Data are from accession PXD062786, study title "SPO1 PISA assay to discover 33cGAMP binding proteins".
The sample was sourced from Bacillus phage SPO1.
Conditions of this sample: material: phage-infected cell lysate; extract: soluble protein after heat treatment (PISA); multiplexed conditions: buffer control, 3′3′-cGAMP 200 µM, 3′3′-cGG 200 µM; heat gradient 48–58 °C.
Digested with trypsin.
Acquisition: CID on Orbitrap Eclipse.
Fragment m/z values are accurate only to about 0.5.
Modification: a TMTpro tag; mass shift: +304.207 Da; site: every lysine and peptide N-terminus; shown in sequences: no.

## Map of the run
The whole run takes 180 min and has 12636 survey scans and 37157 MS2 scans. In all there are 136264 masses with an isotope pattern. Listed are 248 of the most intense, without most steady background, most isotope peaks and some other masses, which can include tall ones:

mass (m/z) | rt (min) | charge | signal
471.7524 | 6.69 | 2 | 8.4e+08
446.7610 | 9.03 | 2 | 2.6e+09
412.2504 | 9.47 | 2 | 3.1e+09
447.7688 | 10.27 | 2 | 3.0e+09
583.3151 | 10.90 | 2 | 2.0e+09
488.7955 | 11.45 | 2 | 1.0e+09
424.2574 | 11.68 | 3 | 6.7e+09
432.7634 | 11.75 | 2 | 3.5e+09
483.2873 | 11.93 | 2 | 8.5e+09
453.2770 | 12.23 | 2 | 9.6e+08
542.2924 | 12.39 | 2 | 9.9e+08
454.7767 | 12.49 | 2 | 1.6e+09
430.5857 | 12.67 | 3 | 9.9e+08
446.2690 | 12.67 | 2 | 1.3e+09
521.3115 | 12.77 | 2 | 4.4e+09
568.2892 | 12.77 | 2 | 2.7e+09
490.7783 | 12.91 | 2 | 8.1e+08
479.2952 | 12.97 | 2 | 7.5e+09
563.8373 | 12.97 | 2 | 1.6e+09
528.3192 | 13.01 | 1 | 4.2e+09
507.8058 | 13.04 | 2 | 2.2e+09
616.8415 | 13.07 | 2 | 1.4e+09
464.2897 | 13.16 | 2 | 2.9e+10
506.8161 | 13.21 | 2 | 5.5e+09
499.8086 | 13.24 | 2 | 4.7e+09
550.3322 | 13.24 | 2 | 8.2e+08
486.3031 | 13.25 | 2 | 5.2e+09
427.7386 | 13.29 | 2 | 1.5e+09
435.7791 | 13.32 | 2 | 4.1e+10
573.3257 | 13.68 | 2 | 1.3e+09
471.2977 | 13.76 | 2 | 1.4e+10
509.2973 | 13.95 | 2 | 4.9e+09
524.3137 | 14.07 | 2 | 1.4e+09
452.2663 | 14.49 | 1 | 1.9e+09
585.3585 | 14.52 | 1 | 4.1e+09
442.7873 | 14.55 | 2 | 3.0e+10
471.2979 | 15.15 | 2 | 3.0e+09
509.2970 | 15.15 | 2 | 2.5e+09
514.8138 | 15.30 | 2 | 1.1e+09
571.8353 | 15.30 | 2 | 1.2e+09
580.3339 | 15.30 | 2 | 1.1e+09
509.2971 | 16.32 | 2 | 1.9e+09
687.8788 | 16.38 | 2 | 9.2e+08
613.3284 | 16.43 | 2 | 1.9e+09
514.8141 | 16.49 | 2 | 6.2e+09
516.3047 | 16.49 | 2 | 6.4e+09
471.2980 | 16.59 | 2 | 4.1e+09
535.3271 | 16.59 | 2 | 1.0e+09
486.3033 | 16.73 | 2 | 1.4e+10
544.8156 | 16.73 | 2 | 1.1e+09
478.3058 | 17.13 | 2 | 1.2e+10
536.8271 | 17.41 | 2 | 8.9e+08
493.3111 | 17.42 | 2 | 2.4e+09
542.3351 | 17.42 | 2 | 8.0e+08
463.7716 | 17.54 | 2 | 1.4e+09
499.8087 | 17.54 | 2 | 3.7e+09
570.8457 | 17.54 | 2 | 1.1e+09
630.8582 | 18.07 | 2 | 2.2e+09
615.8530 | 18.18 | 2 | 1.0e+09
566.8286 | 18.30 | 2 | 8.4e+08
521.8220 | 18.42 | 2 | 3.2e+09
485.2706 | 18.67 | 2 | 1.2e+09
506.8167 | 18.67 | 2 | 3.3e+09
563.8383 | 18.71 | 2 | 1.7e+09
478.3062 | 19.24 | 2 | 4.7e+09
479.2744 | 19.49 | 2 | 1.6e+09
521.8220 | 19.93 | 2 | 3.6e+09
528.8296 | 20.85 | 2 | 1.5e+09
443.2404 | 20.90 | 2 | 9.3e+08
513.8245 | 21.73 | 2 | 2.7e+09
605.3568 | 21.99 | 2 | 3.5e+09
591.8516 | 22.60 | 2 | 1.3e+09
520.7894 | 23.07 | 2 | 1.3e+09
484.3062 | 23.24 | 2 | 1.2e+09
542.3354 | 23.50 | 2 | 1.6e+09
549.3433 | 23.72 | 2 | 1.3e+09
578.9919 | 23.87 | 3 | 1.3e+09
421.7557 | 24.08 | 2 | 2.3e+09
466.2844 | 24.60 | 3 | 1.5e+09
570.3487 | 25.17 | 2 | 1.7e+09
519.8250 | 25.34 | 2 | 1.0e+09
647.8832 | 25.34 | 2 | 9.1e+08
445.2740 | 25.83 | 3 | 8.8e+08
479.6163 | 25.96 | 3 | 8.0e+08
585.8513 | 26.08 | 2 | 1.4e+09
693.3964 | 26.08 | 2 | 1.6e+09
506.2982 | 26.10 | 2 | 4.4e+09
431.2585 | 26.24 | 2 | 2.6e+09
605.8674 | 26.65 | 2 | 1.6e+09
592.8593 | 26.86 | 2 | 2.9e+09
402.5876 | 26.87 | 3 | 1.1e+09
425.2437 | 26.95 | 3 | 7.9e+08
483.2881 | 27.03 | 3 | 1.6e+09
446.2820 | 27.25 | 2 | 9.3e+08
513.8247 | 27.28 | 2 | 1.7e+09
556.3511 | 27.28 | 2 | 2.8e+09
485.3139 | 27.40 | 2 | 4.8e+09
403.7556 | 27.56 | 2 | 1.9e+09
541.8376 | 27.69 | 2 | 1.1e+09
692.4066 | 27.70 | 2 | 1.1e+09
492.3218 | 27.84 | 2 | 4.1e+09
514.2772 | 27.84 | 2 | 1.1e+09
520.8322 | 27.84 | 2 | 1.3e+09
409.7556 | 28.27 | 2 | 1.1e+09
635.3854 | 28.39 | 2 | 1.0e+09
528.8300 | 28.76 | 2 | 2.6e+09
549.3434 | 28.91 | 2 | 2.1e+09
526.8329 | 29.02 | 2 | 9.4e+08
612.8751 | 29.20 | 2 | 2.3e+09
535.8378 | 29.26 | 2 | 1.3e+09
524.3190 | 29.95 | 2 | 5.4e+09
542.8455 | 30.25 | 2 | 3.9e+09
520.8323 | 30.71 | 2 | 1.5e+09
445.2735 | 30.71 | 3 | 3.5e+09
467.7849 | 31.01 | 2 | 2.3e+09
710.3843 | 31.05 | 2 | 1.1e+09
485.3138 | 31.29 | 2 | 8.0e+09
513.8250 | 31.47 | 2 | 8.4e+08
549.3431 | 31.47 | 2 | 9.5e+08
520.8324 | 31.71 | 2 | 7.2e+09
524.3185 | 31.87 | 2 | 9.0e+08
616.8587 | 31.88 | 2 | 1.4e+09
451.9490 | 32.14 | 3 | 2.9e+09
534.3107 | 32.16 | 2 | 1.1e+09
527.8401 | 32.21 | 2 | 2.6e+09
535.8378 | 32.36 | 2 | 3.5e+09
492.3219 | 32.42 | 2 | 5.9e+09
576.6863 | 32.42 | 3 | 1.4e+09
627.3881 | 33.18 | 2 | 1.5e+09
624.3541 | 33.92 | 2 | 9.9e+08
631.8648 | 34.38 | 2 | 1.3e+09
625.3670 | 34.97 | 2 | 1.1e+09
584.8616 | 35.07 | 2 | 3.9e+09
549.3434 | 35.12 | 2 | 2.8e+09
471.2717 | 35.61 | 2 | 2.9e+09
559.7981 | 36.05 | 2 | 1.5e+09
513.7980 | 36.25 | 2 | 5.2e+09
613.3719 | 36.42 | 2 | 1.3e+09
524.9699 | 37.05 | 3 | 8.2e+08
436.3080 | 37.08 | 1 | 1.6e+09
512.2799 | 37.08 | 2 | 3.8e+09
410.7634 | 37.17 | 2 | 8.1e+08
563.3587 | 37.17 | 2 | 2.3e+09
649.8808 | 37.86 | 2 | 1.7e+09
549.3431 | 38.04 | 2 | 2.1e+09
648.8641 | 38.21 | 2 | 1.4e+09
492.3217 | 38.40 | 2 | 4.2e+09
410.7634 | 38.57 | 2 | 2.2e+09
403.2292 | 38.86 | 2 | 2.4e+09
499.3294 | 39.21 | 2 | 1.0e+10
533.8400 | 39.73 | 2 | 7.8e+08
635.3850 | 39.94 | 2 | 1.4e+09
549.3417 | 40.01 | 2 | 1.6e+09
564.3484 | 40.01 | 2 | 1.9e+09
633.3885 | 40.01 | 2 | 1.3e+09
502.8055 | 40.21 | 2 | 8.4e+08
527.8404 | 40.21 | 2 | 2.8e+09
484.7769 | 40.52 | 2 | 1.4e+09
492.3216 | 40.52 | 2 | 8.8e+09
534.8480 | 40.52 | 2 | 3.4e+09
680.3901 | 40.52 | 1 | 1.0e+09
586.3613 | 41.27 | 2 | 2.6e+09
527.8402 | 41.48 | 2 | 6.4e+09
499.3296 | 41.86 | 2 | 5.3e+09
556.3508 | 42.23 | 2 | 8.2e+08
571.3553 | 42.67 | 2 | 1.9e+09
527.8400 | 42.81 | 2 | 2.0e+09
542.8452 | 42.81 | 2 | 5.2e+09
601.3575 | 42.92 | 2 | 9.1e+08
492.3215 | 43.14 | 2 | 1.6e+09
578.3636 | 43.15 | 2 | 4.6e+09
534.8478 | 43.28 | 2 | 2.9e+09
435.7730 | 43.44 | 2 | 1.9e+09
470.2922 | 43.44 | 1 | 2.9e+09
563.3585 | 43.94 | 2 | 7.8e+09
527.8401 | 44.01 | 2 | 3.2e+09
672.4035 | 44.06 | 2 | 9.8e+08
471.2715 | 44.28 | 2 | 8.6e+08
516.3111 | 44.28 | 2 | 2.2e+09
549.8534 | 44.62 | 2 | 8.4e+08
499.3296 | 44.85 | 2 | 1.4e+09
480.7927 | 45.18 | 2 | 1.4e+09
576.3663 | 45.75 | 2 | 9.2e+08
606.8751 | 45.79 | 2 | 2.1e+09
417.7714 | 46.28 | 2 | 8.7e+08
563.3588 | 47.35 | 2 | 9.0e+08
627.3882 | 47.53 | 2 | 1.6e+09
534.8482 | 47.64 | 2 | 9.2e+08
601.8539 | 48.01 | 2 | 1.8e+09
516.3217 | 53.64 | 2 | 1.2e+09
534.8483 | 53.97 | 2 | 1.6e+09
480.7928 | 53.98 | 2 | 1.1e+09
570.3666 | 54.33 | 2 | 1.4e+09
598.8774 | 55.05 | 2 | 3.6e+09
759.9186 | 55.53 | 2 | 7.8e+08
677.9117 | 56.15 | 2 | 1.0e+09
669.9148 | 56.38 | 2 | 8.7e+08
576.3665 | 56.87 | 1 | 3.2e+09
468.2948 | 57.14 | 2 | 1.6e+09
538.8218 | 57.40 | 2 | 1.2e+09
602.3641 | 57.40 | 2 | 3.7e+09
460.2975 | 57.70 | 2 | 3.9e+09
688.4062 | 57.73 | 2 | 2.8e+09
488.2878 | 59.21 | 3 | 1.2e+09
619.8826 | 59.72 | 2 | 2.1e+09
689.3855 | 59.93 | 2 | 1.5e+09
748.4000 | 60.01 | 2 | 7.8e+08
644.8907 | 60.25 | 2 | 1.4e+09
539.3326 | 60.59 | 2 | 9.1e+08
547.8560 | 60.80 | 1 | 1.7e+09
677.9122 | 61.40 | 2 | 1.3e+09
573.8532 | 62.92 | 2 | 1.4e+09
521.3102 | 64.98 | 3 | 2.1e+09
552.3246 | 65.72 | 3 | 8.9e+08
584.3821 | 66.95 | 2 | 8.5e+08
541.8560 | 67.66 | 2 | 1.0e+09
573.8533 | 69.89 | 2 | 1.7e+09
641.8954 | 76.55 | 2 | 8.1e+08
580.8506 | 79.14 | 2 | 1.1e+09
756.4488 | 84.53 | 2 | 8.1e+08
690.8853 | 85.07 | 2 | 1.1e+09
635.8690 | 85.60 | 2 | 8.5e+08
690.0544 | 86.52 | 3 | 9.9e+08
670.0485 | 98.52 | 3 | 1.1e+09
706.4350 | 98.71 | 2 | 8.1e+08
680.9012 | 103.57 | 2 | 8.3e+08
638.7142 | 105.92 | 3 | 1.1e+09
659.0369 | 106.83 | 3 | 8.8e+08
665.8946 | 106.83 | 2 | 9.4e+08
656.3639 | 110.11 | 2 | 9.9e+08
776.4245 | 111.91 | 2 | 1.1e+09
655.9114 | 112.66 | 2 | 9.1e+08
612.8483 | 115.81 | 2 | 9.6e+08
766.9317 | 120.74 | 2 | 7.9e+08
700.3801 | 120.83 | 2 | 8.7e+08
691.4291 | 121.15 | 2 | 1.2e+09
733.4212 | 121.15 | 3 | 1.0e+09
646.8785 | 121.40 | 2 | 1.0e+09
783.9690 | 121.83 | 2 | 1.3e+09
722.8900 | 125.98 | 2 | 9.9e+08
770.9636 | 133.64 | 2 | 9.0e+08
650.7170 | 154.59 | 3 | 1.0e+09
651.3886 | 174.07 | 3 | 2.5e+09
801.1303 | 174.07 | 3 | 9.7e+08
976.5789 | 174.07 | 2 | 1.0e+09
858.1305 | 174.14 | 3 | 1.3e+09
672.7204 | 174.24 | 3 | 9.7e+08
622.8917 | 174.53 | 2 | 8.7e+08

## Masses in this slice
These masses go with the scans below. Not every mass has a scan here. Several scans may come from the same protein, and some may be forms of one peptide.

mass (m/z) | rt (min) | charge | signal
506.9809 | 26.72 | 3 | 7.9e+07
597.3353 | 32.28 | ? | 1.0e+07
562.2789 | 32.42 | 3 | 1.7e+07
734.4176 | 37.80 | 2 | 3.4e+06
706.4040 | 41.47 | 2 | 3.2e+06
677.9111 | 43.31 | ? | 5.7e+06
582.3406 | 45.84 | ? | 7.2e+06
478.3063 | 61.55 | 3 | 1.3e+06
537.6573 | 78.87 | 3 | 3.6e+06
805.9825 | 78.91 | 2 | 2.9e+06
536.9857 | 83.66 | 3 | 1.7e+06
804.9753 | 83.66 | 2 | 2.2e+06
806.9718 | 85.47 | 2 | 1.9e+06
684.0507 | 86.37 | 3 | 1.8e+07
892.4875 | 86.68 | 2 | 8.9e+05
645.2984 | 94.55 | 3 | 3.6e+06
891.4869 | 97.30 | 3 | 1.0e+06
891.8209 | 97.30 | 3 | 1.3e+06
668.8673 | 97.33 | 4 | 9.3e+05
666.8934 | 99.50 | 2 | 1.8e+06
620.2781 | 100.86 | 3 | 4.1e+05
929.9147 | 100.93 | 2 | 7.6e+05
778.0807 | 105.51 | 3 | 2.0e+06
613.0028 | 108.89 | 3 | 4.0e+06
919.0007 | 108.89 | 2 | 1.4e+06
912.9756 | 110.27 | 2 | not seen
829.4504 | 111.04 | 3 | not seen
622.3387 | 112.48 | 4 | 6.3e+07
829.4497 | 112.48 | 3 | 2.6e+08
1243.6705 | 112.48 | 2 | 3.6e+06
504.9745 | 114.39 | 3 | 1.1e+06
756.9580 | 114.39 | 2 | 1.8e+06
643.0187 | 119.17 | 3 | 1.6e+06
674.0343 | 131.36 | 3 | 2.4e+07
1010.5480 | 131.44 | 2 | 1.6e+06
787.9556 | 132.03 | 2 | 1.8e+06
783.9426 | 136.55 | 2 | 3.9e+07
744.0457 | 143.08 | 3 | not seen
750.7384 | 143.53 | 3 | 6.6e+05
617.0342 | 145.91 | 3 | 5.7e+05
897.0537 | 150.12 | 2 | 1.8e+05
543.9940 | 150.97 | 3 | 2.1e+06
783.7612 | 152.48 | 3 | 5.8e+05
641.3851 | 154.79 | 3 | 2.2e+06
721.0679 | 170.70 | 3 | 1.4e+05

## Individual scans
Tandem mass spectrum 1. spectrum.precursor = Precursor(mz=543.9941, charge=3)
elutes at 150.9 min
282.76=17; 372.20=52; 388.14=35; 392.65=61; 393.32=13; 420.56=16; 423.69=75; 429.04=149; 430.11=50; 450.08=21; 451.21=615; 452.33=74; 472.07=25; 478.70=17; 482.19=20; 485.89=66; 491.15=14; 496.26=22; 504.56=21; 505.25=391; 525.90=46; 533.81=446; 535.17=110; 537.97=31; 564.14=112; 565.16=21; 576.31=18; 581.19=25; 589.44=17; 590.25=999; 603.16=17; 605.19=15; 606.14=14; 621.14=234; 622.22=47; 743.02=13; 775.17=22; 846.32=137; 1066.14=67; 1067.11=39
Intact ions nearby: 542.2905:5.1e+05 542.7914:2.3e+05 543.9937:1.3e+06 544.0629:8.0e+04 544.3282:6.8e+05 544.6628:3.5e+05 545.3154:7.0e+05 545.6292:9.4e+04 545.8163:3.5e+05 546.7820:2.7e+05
Fragment ions:
b(8)++: 590.25
y(1): 451.21
b(7)++: 533.81
b(6)++: 505.25
y(3): 621.14
b(5): 846.32
y(2): 564.14
b(5)++: 423.69
y(1) M+1: 452.33
b(7): 1066.14
y(6)++: 485.89
y(4)++: 392.65
y(3) M+1: 622.22
b(7) M+1: 1067.11
b(4)++: 388.14
parent-H2O+++: 537.97
b(8)-H2O++: 581.19
b(4): 775.17
b(6)-H2O++: 496.26
y(2) M+1: 565.16
Best candidate: ELLDAYGLK
Certainty: 99%

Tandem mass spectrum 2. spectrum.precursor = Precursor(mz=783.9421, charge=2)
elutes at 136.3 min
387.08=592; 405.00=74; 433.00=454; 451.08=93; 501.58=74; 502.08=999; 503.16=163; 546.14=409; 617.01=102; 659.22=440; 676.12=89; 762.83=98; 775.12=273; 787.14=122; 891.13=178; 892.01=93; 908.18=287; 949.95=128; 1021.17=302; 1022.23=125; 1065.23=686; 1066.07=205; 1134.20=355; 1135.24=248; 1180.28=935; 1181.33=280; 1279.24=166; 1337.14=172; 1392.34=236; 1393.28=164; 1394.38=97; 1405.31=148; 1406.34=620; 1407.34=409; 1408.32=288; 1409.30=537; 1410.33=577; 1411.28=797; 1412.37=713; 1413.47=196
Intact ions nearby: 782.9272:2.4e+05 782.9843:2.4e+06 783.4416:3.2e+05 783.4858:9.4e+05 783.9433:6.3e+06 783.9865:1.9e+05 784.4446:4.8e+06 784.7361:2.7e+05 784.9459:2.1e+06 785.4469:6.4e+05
Fragment ions:
y(4): 502.08
b(7): 1180.28
b(6): 1065.23
y(3): 387.08
b(1): 433.00
b(3): 659.22
b(2): 546.14
y(9): 1134.20
y(8): 1021.17
y(7): 908.18
b(7) M+1: 1181.33
y(9) M+1: 1135.24
b(9): 1392.34
b(6) M+1: 1066.07
y(7)-NH3: 891.13
b(8): 1279.24
b(9) M+1: 1393.28
y(4) M+1: 503.16
y(8) M+1: 1022.23
b(4): 787.14
y(5): 617.01
y(7)-NH3 M+1: 892.01
a(1): 405.00
Best candidate: QLLQYDDVLR
Certainty: 99%

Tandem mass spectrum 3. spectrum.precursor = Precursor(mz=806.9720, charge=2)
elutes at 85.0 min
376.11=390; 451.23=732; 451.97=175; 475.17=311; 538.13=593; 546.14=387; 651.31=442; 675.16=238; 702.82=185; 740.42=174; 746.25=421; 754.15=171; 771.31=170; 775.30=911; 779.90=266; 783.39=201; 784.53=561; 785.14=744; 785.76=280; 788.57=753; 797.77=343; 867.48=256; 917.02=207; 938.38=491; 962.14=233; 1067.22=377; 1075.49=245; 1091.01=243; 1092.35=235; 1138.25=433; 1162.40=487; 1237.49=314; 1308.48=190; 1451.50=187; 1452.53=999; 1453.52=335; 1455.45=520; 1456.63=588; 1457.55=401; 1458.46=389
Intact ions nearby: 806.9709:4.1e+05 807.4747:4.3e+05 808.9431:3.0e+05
Fragment ions:
y(1): 451.23
y(2): 538.13
y(6): 938.38
b(9): 1162.40
y(3): 651.31
y(8): 1138.25
b(5): 746.25
b(1): 376.11
b(3): 546.14
y(7): 1067.22
parent-H2O++: 797.77
y(9): 1237.49
b(2): 475.17
y(5): 867.48
b(8): 1075.49
b(4): 675.16
Best candidate: AVAEASELSK
Certainty: 99%

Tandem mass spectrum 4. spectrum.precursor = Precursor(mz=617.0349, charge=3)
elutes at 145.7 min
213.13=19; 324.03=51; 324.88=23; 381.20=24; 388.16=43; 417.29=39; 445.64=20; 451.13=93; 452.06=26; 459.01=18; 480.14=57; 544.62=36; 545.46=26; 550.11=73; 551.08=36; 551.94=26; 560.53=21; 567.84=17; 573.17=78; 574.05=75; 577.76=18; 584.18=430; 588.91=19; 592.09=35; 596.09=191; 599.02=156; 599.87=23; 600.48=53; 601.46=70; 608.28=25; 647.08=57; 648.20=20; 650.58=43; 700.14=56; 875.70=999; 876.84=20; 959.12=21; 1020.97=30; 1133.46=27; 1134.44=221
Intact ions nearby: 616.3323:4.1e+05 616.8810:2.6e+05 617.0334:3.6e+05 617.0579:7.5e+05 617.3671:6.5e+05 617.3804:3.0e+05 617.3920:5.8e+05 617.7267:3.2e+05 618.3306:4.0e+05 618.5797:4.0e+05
Fragment ions:
b(3)-H2O: 584.18
y(1): 451.13
y(2): 550.11
y(3): 647.08
b(6)++: 480.14
y(3)++: 324.03
b(7)++: 544.62
y(1) M+1: 452.06
y(4)++: 381.20
y(3) M+1: 648.20
Best candidate: ILADEIENPVK
Certainty: 99%

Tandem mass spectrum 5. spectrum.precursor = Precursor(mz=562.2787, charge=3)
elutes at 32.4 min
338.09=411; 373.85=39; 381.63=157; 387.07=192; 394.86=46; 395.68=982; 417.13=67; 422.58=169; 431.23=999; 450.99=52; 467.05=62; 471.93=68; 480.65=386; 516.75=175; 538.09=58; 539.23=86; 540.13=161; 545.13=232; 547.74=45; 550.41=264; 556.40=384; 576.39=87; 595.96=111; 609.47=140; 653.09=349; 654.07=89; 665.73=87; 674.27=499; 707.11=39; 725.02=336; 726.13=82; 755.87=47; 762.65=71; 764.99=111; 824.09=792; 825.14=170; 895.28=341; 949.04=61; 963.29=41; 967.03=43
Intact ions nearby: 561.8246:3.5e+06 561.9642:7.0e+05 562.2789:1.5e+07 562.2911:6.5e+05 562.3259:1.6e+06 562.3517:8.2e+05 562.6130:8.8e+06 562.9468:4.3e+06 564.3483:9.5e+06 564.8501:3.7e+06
Fragment ions:
b(5)++: 431.23
b(4)++: 395.68
y(6): 824.09
b(9)++: 674.27
y(2): 338.09
b(6)++: 480.65
parent-H2O+++: 556.40
b(3): 653.09
y(7): 895.28
y(5): 725.02
b(7)++: 545.13
y(8)++: 516.75
y(6) M+1: 825.14
b(5)-NH3++ or b(5)-H2O++: 422.58
b(8)++: 609.47
y(4): 595.96
b(3) M+1: 654.07
b(9)-NH3++ or b(9)-H2O++: 665.73
b(2): 539.23
y(5) M+1: 726.13
y(3): 467.05
b(10)++: 755.87
y(5)-H2O: 707.11
Best candidate: AYNHAVEEEYR
Certainty: 99%

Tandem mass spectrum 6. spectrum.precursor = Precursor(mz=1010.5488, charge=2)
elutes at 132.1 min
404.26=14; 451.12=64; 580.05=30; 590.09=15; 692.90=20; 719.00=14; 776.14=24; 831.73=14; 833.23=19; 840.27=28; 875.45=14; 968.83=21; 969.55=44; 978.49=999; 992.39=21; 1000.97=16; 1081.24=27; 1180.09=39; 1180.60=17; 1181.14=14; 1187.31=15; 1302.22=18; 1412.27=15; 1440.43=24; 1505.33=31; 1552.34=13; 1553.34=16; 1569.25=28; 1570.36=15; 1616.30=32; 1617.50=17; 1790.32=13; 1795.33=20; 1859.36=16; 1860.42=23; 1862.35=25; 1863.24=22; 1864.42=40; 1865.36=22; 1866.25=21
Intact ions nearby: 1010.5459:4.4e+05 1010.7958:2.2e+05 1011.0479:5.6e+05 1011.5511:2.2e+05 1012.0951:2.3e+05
Fragment ions:
y(1): 451.12
y(2): 580.05
y(4): 840.27
b(7): 1081.24
b(10): 1440.43
b(5): 833.23
Best candidate: VGEENTFVM[+15.9949]LEK
Certainty: 90%

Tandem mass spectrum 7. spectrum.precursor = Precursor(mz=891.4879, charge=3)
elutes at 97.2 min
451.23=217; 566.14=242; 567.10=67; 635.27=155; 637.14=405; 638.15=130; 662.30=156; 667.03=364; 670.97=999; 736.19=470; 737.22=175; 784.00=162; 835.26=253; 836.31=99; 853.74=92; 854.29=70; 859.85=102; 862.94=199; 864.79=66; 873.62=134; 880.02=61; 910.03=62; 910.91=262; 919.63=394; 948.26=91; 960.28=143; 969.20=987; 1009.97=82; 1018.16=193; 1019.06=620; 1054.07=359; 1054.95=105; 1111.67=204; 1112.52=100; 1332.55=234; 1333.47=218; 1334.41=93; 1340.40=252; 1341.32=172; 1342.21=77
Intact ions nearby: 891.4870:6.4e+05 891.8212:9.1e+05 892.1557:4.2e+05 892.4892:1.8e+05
Fragment ions:
b(10)++: 670.97
b(16)++: 969.20
y(4): 736.19
y(3): 637.14
b(15)++: 919.63
y(10)++: 667.03
b(18)++: 1054.07
b(15)-NH3++ or b(15)-H2O++: 910.91
y(5): 835.26
b(10): 1340.40
y(2): 566.14
y(10): 1332.55
y(10) M+1: 1333.47
y(1): 451.23
b(19)++: 1111.67
b(14)++: 862.94
b(17)++: 1018.16
y(4) M+1: 737.22
b(10) M+1: 1341.32
b(12)++: 784.00
b(10)-NH3++ or b(10)-H2O++: 662.30
b(9)++: 635.27
b(16)-NH3++ or b(16)-H2O++: 960.28
y(14)++: 873.62
y(3) M+1: 638.15
y(5) M+1: 836.31
b(14)-H2O++: 853.74
y(6): 948.26
b(17)-NH3++ or b(17)-H2O++: 1009.97
y(2) M+1: 567.10
Best candidate: TAHELANNNAPEGTLVVADK
Certainty: 99%

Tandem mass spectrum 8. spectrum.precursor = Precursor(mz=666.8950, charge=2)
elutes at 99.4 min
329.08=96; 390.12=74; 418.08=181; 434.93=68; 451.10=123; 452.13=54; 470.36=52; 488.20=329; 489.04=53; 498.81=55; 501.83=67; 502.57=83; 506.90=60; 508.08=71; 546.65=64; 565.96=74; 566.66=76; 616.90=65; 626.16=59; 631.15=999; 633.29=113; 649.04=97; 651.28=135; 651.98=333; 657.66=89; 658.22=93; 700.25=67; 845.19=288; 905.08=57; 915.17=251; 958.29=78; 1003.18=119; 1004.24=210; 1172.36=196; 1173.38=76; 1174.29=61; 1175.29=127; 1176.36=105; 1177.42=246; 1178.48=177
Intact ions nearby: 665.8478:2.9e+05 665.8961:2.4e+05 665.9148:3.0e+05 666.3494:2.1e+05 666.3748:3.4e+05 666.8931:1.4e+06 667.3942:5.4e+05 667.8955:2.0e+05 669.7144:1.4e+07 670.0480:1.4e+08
Fragment ions:
y(4): 488.20
b(6): 845.19
y(9): 915.17
b(1): 418.08
b(4): 633.29
parent-H2O++: 657.66
b(7): 958.29
a(1): 390.12
y(6): 700.25
y(4) M+1: 489.04
Best candidate: ISAGPDLISR
Certainty: 90%

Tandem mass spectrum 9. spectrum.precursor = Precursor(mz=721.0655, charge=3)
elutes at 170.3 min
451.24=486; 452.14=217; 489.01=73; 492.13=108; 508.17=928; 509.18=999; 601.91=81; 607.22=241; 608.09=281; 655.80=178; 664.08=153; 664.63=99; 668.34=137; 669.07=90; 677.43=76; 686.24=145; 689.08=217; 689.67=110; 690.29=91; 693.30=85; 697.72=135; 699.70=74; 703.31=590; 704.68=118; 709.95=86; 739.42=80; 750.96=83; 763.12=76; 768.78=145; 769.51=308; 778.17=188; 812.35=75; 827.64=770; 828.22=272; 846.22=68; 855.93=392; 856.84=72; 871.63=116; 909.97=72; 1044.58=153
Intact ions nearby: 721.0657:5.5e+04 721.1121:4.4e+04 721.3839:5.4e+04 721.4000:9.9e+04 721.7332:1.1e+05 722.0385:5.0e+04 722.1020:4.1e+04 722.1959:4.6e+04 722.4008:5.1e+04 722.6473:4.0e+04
Fragment ions: no ion series assigned
Best candidate: unassigned

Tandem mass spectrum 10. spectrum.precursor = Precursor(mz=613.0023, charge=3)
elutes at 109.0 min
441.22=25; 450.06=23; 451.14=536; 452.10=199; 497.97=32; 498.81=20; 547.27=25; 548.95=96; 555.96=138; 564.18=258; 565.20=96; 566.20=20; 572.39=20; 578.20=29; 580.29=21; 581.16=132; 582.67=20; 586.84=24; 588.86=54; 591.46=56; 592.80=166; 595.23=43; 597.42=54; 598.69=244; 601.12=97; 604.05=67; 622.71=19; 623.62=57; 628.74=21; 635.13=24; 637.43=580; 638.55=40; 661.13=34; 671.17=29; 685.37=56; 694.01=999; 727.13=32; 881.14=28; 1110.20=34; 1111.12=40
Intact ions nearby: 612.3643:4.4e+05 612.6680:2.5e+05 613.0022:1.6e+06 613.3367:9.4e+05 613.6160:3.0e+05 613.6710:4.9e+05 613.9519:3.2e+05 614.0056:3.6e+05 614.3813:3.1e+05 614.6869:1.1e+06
Fragment ions:
b(9)++: 694.01
b(8)++: 637.43
y(1): 451.14
y(2): 564.18
y(1) M+1: 452.10
b(7)++: 555.96
y(2) M+1: 565.20
b(3): 661.13
b(7): 1110.20
y(3): 727.13
b(6)++: 497.97
b(5): 881.14
b(5)++: 441.22
Best candidate: NIEGYNDYIK
Certainty: 99%

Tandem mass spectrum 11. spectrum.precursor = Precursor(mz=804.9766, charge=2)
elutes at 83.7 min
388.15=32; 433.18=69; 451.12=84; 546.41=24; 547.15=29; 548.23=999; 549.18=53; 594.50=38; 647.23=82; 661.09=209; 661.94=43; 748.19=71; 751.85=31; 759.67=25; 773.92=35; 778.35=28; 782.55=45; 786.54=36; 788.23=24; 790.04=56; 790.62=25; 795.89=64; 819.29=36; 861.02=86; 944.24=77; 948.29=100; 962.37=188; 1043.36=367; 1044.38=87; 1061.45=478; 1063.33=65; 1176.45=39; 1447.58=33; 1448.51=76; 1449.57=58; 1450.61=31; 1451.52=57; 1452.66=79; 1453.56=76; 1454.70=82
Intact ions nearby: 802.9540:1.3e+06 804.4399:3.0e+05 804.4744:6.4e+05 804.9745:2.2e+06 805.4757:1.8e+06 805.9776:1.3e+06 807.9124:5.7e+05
Fragment ions:
y(2): 548.23
b(7): 1061.45
b(7)-H2O: 1043.36
b(3): 661.09
b(6): 962.37
y(6): 948.29
b(5): 861.02
y(1): 451.12
y(3): 647.23
b(6)-H2O: 944.24
y(4): 748.19
y(7): 1063.33
parent-H2O++: 795.89
b(4): 790.04
y(2) M+1: 549.18
b(3) M+1: 661.94
y(8): 1176.45
y(5): 819.29
Best candidate: QLDEATVPK
Certainty: 99%

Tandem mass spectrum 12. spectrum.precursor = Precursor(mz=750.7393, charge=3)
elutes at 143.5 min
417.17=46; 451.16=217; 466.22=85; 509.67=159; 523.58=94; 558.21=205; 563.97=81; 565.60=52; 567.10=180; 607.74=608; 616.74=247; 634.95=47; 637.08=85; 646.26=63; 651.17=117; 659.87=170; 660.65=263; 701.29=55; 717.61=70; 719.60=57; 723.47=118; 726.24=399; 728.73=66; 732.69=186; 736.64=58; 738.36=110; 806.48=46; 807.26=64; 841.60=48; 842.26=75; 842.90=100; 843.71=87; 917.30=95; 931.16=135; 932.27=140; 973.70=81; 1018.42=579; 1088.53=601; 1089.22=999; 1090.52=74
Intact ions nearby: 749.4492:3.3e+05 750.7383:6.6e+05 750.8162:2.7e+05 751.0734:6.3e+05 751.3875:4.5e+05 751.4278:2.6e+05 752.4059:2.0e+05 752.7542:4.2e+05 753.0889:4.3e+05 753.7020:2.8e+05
Fragment ions:
b(9)-H2O++: 607.74
y(9): 1018.42
b(10)++: 660.65
b(9)++: 616.74
b(8)++: 567.10
y(12)++: 659.87
y(9)++: 509.67
b(6): 932.27
y(8): 931.16
y(13)++: 723.47
b(15)++ or y(17)++: 917.30
b(7)++: 523.58
y(8)++: 466.22
y(4): 563.97
b(16)++: 973.70
b(3): 646.26
y(5): 634.95
y(3): 417.17
Best candidate: LVESAQNSVSPAQAFIER
Certainty: 99%

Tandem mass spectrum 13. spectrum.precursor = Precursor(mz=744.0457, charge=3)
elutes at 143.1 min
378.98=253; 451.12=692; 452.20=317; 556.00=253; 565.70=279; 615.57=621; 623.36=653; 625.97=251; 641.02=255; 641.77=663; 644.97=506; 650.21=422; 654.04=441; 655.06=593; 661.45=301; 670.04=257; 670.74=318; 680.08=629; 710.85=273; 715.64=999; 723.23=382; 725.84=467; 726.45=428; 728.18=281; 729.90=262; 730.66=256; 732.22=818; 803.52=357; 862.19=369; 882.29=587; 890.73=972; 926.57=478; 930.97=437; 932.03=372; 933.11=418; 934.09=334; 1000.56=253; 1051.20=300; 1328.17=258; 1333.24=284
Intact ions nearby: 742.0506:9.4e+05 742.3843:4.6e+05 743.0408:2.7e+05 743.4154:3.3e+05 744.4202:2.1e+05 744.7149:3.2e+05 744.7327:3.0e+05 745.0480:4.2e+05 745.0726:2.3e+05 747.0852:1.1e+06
Fragment ions:
b(9)++ or y(11)++: 615.57
b(15)++: 926.57
y(3): 378.98
Best candidate: GNPTVEVEVYTETGAFGR
Certainty: 60%
Other contenders: another sequence or form - 40%

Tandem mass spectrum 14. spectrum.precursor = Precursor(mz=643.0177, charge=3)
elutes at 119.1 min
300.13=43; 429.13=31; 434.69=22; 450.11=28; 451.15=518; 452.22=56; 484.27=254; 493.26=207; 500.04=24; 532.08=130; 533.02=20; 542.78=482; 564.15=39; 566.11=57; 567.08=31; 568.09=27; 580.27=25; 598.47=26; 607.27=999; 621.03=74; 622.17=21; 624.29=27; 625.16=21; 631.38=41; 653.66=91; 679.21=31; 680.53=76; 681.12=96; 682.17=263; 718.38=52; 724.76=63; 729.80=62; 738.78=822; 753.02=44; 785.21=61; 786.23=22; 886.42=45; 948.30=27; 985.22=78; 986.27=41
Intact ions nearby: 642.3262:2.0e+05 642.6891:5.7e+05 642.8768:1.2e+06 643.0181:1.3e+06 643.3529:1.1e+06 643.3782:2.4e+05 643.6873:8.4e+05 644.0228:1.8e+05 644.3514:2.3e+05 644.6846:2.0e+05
Fragment ions:
b(10)++: 738.78
y(1): 451.15
b(9)++: 682.17
b(2): 532.08
b(8)++: 653.66
y(1) M+1: 452.22
y(2): 564.15
b(5): 948.30
b(2) M+1: 533.02
Best candidate: NLWTENDEGIK
Certainty: 90%

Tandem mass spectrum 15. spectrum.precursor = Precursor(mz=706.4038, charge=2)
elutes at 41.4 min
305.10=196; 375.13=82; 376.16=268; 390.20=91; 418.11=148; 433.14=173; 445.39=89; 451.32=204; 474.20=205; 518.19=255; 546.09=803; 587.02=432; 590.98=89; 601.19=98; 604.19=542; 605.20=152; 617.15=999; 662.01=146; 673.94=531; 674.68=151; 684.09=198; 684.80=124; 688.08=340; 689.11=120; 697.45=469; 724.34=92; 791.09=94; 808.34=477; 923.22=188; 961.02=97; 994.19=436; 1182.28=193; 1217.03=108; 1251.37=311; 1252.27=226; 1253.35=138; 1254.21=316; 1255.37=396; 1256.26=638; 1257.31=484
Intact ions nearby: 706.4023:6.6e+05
Fragment ions:
b(3): 604.19
y(4): 808.34
parent-H2O++: 697.45
y(6): 994.19
y(1): 451.32
y(5): 923.22
y(1)-H2O: 433.14
b(3) M+1: 605.20
b(1): 418.11
a(1): 390.20
Best candidate: LADNNEK
Certainty: 50%
Other contenders: another sequence or form - 50%

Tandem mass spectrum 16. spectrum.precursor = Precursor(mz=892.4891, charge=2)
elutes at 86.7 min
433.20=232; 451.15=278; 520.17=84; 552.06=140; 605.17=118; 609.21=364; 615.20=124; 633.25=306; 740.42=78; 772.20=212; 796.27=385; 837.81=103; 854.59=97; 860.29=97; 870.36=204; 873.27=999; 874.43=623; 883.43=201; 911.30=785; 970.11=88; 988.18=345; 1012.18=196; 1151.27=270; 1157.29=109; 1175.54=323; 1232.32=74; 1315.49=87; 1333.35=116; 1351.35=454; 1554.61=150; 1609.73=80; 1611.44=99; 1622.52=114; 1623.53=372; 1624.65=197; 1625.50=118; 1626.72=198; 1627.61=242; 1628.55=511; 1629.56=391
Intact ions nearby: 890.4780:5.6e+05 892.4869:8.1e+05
Fragment ions:
y(5): 873.27
b(5): 911.30
y(5) M+1: 874.43
y(9): 1351.35
b(4): 796.27
y(3): 609.21
y(6): 988.18
b(7): 1175.54
b(3): 633.25
y(1): 451.15
y(7): 1151.27
b(1) or y(1)-H2O: 433.20
y(4): 772.20
parent-H2O++: 883.43
b(6): 1012.18
y(2): 552.06
b(3)-H2O: 615.20
a(3): 605.17
b(9): 1333.35
b(7)-H2O: 1157.29
b(9)-H2O: 1315.49
b(2): 520.17
b(8): 1232.32
Best candidate: QSLYDTYGTK
Certainty: 99%

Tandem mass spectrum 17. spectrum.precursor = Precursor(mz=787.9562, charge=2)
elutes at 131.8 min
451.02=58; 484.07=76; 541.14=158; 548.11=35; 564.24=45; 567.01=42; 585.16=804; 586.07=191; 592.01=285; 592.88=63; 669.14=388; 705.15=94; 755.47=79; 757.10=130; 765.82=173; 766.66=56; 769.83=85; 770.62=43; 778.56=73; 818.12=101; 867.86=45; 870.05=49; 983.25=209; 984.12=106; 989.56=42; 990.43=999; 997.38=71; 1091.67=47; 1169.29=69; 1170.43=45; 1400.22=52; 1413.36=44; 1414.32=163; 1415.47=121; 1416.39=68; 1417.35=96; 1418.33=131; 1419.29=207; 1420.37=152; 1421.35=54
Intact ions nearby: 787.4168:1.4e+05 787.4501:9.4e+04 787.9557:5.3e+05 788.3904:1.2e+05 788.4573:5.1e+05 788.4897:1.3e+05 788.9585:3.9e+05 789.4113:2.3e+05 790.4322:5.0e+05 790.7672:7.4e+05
Fragment ions:
b(7): 990.43
y(5): 585.16
b(3): 592.01
y(9): 983.25
y(5) M+1: 586.07
y(7): 757.10
y(9) M+1: 984.12
b(5): 818.12
b(4): 705.15
y(4): 484.07
y(11): 1169.29
b(3) M+1: 592.88
y(8): 870.05
a(3): 564.24
y(5)-H2O: 567.01
Best candidate: TADLIGDTPLVR
Certainty: 99%

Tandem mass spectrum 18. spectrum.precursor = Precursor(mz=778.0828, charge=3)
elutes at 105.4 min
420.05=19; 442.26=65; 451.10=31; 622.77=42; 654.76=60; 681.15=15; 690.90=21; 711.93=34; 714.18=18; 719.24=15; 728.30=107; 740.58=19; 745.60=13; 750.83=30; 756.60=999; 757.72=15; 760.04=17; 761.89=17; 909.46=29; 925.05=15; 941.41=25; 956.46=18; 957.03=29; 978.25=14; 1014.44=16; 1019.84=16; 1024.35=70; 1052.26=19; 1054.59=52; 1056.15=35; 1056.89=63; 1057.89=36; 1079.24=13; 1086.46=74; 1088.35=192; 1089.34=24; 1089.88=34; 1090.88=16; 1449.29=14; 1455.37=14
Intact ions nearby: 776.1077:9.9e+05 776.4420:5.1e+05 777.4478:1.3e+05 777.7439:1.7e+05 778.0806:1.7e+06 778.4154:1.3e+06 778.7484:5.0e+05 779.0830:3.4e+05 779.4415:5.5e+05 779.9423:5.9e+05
Fragment ions:
b(6): 1024.35
y(2)++: 442.26
y(5)++: 654.76
y(1): 451.10
y(10)++: 957.03
b(5): 909.46
b(10)++: 941.41
Best candidate: DFNVEDYM[+15.9949]DKK
Certainty: 90%

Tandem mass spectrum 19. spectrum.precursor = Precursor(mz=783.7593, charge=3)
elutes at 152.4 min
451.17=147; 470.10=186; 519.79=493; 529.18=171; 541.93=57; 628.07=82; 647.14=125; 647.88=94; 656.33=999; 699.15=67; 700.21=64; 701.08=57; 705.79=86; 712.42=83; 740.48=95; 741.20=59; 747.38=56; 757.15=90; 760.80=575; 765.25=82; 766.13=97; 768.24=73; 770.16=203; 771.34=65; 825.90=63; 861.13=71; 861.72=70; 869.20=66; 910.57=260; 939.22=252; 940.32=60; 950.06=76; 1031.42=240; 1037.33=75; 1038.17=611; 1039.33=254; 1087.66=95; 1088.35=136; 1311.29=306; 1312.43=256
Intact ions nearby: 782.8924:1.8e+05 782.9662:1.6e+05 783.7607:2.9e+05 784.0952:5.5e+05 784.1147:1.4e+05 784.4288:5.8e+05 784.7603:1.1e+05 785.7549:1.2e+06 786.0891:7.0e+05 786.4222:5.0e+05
Fragment ions:
y(13)++: 656.33
b(7): 1038.17
y(16)-H2O++: 760.80
b(7)++: 519.79
y(13): 1311.29
b(16)++: 910.57
y(13) M+1: 1312.43
b(7) M+1: 1039.33
b(6): 939.22
b(18)++: 1031.42
y(7): 770.16
y(4): 529.18
b(19)++: 1088.35
y(13)-H2O++: 647.14
b(12)++: 740.48
y(14)++: 705.79
y(5): 628.07
b(15)++: 861.13
y(6): 699.15
y(8): 869.20
y(7) M+1: 771.34
b(14)++: 825.90
b(6) M+1: 940.32
Best candidate: EVYDGAVPSGNSVAAVQLLR
Certainty: 90%

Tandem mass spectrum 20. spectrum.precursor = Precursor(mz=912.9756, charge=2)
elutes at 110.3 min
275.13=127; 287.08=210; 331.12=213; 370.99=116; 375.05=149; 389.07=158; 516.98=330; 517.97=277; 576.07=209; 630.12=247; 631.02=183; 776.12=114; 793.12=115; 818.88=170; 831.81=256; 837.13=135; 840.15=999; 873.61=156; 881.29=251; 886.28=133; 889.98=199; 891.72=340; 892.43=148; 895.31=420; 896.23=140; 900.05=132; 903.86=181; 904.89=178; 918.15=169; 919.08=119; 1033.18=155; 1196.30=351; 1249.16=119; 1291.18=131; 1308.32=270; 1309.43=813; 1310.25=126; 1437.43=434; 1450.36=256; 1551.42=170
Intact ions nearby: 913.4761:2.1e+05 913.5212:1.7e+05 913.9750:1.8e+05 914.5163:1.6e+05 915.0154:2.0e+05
Fragment ions:
y(4): 516.98
b(10): 1308.32
y(5): 630.12
b(3): 576.07
parent-H2O++: 903.86
b(7): 918.15
y(3): 389.07
y(2): 275.13
b(7) M+1: 919.08
y(11): 1249.16
y(3)-H2O: 370.99
y(6): 793.12
y(6)-NH3: 776.12
Best candidate: ATVGDAVNYIQNQQ
Certainty: 99%

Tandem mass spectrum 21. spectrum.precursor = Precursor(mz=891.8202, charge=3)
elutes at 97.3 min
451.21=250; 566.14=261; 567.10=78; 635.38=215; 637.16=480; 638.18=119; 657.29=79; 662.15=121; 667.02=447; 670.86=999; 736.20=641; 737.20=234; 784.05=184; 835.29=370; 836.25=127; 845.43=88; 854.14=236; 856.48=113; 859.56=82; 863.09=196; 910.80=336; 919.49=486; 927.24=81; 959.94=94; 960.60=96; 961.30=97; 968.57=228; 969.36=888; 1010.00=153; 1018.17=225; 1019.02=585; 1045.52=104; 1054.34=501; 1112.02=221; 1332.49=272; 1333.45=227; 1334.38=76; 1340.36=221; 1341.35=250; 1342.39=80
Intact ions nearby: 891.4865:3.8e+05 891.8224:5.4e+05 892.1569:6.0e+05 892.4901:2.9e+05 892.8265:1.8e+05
Fragment ions:
b(10)++: 670.86
b(16)++: 969.36
y(4): 736.20
b(17)++: 1019.02
b(18)++: 1054.34
b(15)++: 919.49
y(3): 637.16
y(10)++: 667.02
y(5): 835.29
y(10): 1332.49
y(2): 566.14
y(1): 451.21
y(4) M+1: 737.20
y(10) M+1: 1333.45
b(19)++: 1112.02
b(10): 1340.36
b(9)++: 635.38
b(14)++: 863.09
b(12)++: 784.05
b(17)-NH3++ or b(17)-H2O++: 1010.00
y(5) M+1: 836.25
b(10)-NH3++ or b(10)-H2O++: 662.15
y(3) M+1: 638.18
b(5): 856.48
b(18)-NH3++ or b(18)-H2O++: 1045.52
b(16)-H2O++: 959.94
b(6): 927.24
y(2) M+1: 567.10
Best candidate: TAHELANNNAPEGTLVVADK picked at isotope +1
Certainty: 98%

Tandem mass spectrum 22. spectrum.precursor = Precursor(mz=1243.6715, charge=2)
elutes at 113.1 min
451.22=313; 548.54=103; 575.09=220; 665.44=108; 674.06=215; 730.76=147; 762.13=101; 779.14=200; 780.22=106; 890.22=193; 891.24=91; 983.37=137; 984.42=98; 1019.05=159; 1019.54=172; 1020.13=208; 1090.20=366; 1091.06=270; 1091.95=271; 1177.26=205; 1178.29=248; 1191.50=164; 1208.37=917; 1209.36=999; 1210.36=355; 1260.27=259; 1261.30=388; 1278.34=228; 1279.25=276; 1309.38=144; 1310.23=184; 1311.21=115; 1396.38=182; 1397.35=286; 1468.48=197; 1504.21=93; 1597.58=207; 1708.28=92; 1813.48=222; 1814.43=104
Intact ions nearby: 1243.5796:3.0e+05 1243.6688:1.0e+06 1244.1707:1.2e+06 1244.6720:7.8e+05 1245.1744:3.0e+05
Fragment ions:
y(8): 1208.37
b(10)-NH3: 1261.30
b(8): 1090.20
y(1): 451.22
b(8) M+1: 1091.06
b(10)-H2O: 1260.27
b(10): 1278.34
b(3): 575.09
b(4): 674.06
y(16)++: 1020.13
b(9): 1177.26
y(4): 779.14
b(6): 890.22
y(10): 1396.38
y(8)-NH3: 1191.50
b(7): 1019.05
y(9): 1309.38
y(6): 983.37
y(4) M+1: 780.22
y(4)-NH3: 762.13
y(6) M+1: 984.42
b(6) M+1: 891.24
Best candidate: AAQVSEEASTPQGFNTLK
Certainty: 99%

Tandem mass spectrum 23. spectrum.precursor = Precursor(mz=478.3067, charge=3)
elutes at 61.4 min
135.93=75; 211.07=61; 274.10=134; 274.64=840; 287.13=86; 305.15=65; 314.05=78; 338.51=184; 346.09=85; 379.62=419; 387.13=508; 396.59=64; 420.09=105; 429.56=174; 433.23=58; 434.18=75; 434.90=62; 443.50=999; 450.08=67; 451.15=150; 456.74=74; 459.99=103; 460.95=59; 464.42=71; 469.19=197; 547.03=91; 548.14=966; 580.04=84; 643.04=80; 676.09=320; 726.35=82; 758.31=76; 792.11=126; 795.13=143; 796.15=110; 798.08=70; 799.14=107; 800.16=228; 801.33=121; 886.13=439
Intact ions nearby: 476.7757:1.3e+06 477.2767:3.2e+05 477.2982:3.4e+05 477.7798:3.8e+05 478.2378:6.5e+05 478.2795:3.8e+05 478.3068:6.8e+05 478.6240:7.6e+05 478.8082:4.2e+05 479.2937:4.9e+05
Fragment ions:
y(5)++ or b(5)++: 443.50
y(2): 548.14
y(2)++: 274.64
y(5): 886.13
y(4)++: 379.62
y(1): 451.15
b(2)++: 274.10
b(2): 547.03
y(4): 758.31
y(1)-H2O: 433.23
Best candidate: EIQLPPK
Certainty: 80%
Other contenders: another sequence or form - 20%

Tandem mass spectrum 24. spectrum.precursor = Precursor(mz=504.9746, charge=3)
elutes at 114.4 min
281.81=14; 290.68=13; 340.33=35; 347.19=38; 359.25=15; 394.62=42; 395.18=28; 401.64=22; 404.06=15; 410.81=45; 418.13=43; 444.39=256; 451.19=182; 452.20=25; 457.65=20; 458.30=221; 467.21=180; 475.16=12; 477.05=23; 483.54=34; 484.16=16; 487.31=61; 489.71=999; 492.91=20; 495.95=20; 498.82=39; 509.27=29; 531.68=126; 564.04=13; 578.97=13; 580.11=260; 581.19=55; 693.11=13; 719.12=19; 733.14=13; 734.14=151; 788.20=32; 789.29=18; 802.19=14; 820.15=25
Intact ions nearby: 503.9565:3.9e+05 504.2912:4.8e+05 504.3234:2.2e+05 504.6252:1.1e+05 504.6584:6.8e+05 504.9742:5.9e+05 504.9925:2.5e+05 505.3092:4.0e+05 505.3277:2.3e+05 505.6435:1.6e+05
Fragment ions:
y(2): 580.11
b(6)-H2O++: 458.30
y(1): 451.19
b(6)++: 467.21
b(7)++: 531.68
y(2) M+1: 581.19
b(5)++: 410.81
y(3)++: 347.19
y(1) M+1: 452.20
b(5): 820.15
b(5)-H2O++: 401.64
Best candidate: DVSLTIEK
Certainty: 90%

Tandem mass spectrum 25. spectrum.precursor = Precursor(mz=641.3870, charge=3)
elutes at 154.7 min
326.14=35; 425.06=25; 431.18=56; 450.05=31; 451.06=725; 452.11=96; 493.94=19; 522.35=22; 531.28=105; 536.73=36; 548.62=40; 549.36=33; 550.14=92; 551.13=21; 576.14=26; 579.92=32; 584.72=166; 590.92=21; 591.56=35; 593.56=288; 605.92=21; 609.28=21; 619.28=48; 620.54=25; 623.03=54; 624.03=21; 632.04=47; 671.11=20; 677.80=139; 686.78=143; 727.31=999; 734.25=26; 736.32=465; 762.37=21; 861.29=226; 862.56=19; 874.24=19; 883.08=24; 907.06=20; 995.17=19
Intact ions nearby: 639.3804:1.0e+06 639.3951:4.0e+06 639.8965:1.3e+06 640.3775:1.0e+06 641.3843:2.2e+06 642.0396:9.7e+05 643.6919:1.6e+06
Fragment ions:
b(11)-H2O++: 727.31
y(1): 451.06
y(4): 736.32
b(8)++: 593.56
b(5): 861.29
b(8)-H2O++: 584.72
b(10)++: 686.78
b(10)-H2O++: 677.80
y(7)++: 531.28
y(1) M+1: 452.11
y(2): 550.14
y(3)-H2O: 619.28
y(5)++: 425.06
y(2) M+1: 551.13
b(4): 762.37
Best candidate: ELTNVPDIVSVK
Certainty: 98%

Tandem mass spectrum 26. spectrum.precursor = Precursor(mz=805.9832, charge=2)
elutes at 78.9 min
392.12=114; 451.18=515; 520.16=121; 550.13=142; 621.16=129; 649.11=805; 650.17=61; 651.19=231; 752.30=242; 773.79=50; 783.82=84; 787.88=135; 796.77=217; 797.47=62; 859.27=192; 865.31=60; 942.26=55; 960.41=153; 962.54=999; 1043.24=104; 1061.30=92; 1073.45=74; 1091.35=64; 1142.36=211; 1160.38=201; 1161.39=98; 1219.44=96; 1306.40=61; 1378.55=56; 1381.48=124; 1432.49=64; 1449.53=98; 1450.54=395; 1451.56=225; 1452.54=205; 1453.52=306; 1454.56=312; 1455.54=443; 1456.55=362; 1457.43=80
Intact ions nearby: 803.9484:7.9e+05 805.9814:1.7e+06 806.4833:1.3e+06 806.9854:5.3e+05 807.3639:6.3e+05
Fragment ions:
y(6): 962.54
b(3): 649.11
y(1): 451.18
y(4): 752.30
y(3): 651.19
parent-H2O++: 796.77
b(8): 1160.38
b(5): 859.27
b(6): 960.41
y(2): 550.13
a(3): 621.16
b(2): 520.16
b(1): 392.12
b(8) M+1: 1161.39
y(8): 1219.44
b(7): 1061.30
y(7)-H2O: 1073.45
b(3) M+1: 650.17
y(5): 865.31
b(6)-H2O: 942.26
Best candidate: SQEPLTTVK
Certainty: 99%

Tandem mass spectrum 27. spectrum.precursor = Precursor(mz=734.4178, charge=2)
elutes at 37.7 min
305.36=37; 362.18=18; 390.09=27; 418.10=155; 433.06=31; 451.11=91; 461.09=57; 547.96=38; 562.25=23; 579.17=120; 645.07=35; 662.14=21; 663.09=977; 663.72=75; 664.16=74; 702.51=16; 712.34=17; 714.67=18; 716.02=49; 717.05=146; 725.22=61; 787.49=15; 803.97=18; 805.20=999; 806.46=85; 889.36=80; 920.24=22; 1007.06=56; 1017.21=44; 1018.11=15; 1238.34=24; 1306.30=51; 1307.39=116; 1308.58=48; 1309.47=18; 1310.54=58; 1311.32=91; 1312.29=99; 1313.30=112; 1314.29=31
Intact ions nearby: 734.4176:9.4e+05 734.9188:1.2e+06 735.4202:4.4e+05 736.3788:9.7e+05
Fragment ions:
y(4): 805.20
b(4): 663.09
y(2): 579.17
y(1): 451.11
b(6): 889.36
parent-H2O++: 725.22
b(2): 461.09
b(7): 1017.21
b(3): 547.96
b(4)-H2O: 645.07
y(2)-NH3: 562.25
y(5): 920.24
b(7) M+1: 1018.11
Best candidate: GVSDPEQK
Certainty: 99%

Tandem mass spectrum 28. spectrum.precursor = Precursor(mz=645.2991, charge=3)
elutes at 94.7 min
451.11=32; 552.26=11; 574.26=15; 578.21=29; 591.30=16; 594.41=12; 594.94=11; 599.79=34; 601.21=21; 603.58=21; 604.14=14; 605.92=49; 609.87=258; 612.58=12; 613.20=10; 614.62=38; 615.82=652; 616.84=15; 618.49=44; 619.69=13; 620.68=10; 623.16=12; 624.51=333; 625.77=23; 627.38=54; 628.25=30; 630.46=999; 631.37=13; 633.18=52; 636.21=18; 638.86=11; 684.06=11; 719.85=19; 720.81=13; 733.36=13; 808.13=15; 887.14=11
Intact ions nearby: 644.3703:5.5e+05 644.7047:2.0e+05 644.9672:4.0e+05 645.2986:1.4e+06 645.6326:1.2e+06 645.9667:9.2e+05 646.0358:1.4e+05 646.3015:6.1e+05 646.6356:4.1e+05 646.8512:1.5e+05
Fragment ions: no ion series assigned
Best candidate: unknown

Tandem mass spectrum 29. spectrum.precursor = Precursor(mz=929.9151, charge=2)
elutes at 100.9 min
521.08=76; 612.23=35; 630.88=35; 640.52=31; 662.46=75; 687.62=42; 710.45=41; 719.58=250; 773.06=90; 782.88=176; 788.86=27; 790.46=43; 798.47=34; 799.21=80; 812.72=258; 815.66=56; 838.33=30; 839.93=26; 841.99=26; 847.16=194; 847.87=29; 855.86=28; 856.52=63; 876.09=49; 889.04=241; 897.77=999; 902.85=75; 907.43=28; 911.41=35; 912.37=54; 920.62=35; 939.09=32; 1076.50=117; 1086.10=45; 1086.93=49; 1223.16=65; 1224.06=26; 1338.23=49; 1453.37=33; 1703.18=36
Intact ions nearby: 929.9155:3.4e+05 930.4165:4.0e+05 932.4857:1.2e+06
Fragment ions:
b(11)++: 812.72
b(10)++: 719.58
b(12)-H2O++: 847.16
b(4): 782.88
y(9): 1076.50
y(6): 773.06
b(2): 521.08
b(8): 1223.16
y(11): 1338.23
b(7): 1086.10
parent-H2O++: 920.62
y(12): 1453.37
b(6): 939.09
b(8) M+1: 1224.06
b(5): 839.93
Best candidate: TDM[+15.9949]DGVFHTNWSE
Certainty: 99%

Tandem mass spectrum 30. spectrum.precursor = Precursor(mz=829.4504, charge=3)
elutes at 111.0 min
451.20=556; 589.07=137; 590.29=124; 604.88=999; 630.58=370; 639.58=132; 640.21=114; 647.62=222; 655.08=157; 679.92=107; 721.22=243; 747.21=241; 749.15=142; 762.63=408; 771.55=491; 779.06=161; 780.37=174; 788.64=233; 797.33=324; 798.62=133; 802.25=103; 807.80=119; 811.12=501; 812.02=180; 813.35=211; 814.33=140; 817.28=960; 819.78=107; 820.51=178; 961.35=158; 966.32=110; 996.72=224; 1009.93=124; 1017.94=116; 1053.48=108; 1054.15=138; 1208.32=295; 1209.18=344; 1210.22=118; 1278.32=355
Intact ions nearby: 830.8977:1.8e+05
Same neutral mass as scan 22, at another charge, but 2 min earlier. The peaks in common include that scan's b(10), y(1), y(4) and y(8).
Fragment ions:
y(8)++: 604.88
y(1): 451.20
b(13)-H2O++: 771.55
b(10)-H2O++: 630.58
b(10): 1278.32
y(8): 1208.32
y(4): 779.06
y(9)++: 655.08
b(9)++: 589.07
y(12)++: 798.62
b(10)++: 639.58
y(6)-NH3: 966.32
Best candidate: AAQVSEEASTPQGFNTLK
Certainty: 90%

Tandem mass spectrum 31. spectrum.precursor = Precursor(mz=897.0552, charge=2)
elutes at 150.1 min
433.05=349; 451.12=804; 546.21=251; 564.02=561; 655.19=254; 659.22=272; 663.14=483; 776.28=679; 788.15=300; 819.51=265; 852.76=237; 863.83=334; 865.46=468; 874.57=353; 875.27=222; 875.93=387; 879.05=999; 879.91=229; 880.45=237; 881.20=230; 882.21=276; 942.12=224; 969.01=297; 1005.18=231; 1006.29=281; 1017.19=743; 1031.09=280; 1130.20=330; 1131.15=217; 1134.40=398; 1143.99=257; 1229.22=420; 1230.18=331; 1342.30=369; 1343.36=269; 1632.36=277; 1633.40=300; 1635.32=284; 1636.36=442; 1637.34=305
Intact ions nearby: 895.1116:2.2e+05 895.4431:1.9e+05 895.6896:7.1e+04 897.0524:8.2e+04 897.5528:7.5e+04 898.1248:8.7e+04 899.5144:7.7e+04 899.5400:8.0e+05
Fragment ions:
y(1): 451.12
b(6): 1017.19
y(4): 776.28
y(2): 564.02
y(3): 663.14
b(8): 1229.22
y(7): 1134.40
b(9): 1342.30
b(1): 433.05
b(8) M+1: 1230.18
b(7): 1130.20
b(4): 788.15
b(3): 659.22
b(9) M+1: 1343.36
b(2) or y(2)-H2O: 546.21
y(6): 1005.18
b(7) M+1: 1131.15
Best candidate: QLIENDIVLK
Certainty: 99%

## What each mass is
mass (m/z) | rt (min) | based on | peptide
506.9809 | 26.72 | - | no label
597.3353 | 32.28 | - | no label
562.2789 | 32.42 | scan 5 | AYNHAVEEEYR
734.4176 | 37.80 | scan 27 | GVSDPEQK
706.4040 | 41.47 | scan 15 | LADNNEK (only a guess)
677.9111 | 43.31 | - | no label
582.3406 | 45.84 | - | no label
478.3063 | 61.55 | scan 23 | EIQLPPK (uncertain)
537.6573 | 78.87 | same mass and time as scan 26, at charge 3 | SQEPLTTVK
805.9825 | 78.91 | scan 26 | SQEPLTTVK
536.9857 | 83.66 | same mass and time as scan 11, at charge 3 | QLDEATVPK
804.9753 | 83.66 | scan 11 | QLDEATVPK
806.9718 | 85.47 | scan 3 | AVAEASELSK
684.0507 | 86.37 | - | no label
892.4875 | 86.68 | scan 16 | QSLYDTYGTK
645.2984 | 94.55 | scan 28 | no label
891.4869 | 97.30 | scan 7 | TAHELANNNAPEGTLVVADK
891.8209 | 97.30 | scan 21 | TAHELANNNAPEGTLVVADK picked at isotope +1
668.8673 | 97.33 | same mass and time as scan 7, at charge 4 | TAHELANNNAPEGTLVVADK
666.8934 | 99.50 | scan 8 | ISAGPDLISR
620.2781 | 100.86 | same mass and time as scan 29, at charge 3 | TDM[+15.9949]DGVFHTNWSE
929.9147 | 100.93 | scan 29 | TDM[+15.9949]DGVFHTNWSE
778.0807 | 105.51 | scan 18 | DFNVEDYM[+15.9949]DKK
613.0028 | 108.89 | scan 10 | NIEGYNDYIK
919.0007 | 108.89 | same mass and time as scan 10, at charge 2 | NIEGYNDYIK
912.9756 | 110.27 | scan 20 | ATVGDAVNYIQNQQ
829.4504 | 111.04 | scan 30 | AAQVSEEASTPQGFNTLK
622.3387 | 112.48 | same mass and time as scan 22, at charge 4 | AAQVSEEASTPQGFNTLK
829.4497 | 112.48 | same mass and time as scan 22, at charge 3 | AAQVSEEASTPQGFNTLK
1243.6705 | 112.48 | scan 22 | AAQVSEEASTPQGFNTLK
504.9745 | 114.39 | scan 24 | DVSLTIEK
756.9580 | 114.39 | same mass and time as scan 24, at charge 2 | DVSLTIEK
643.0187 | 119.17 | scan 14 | NLWTENDEGIK
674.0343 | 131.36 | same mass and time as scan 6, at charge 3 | VGEENTFVM[+15.9949]LEK
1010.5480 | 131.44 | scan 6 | VGEENTFVM[+15.9949]LEK
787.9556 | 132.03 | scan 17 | TADLIGDTPLVR
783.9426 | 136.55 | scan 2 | QLLQYDDVLR
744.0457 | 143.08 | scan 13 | GNPTVEVEVYTETGAFGR (uncertain)
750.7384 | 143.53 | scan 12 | LVESAQNSVSPAQAFIER
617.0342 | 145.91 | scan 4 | ILADEIENPVK
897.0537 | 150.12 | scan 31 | QLIENDIVLK
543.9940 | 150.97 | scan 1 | ELLDAYGLK
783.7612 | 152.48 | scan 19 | EVYDGAVPSGNSVAAVQLLR
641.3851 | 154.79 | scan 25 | ELTNVPDIVSVK
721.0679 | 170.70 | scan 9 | no label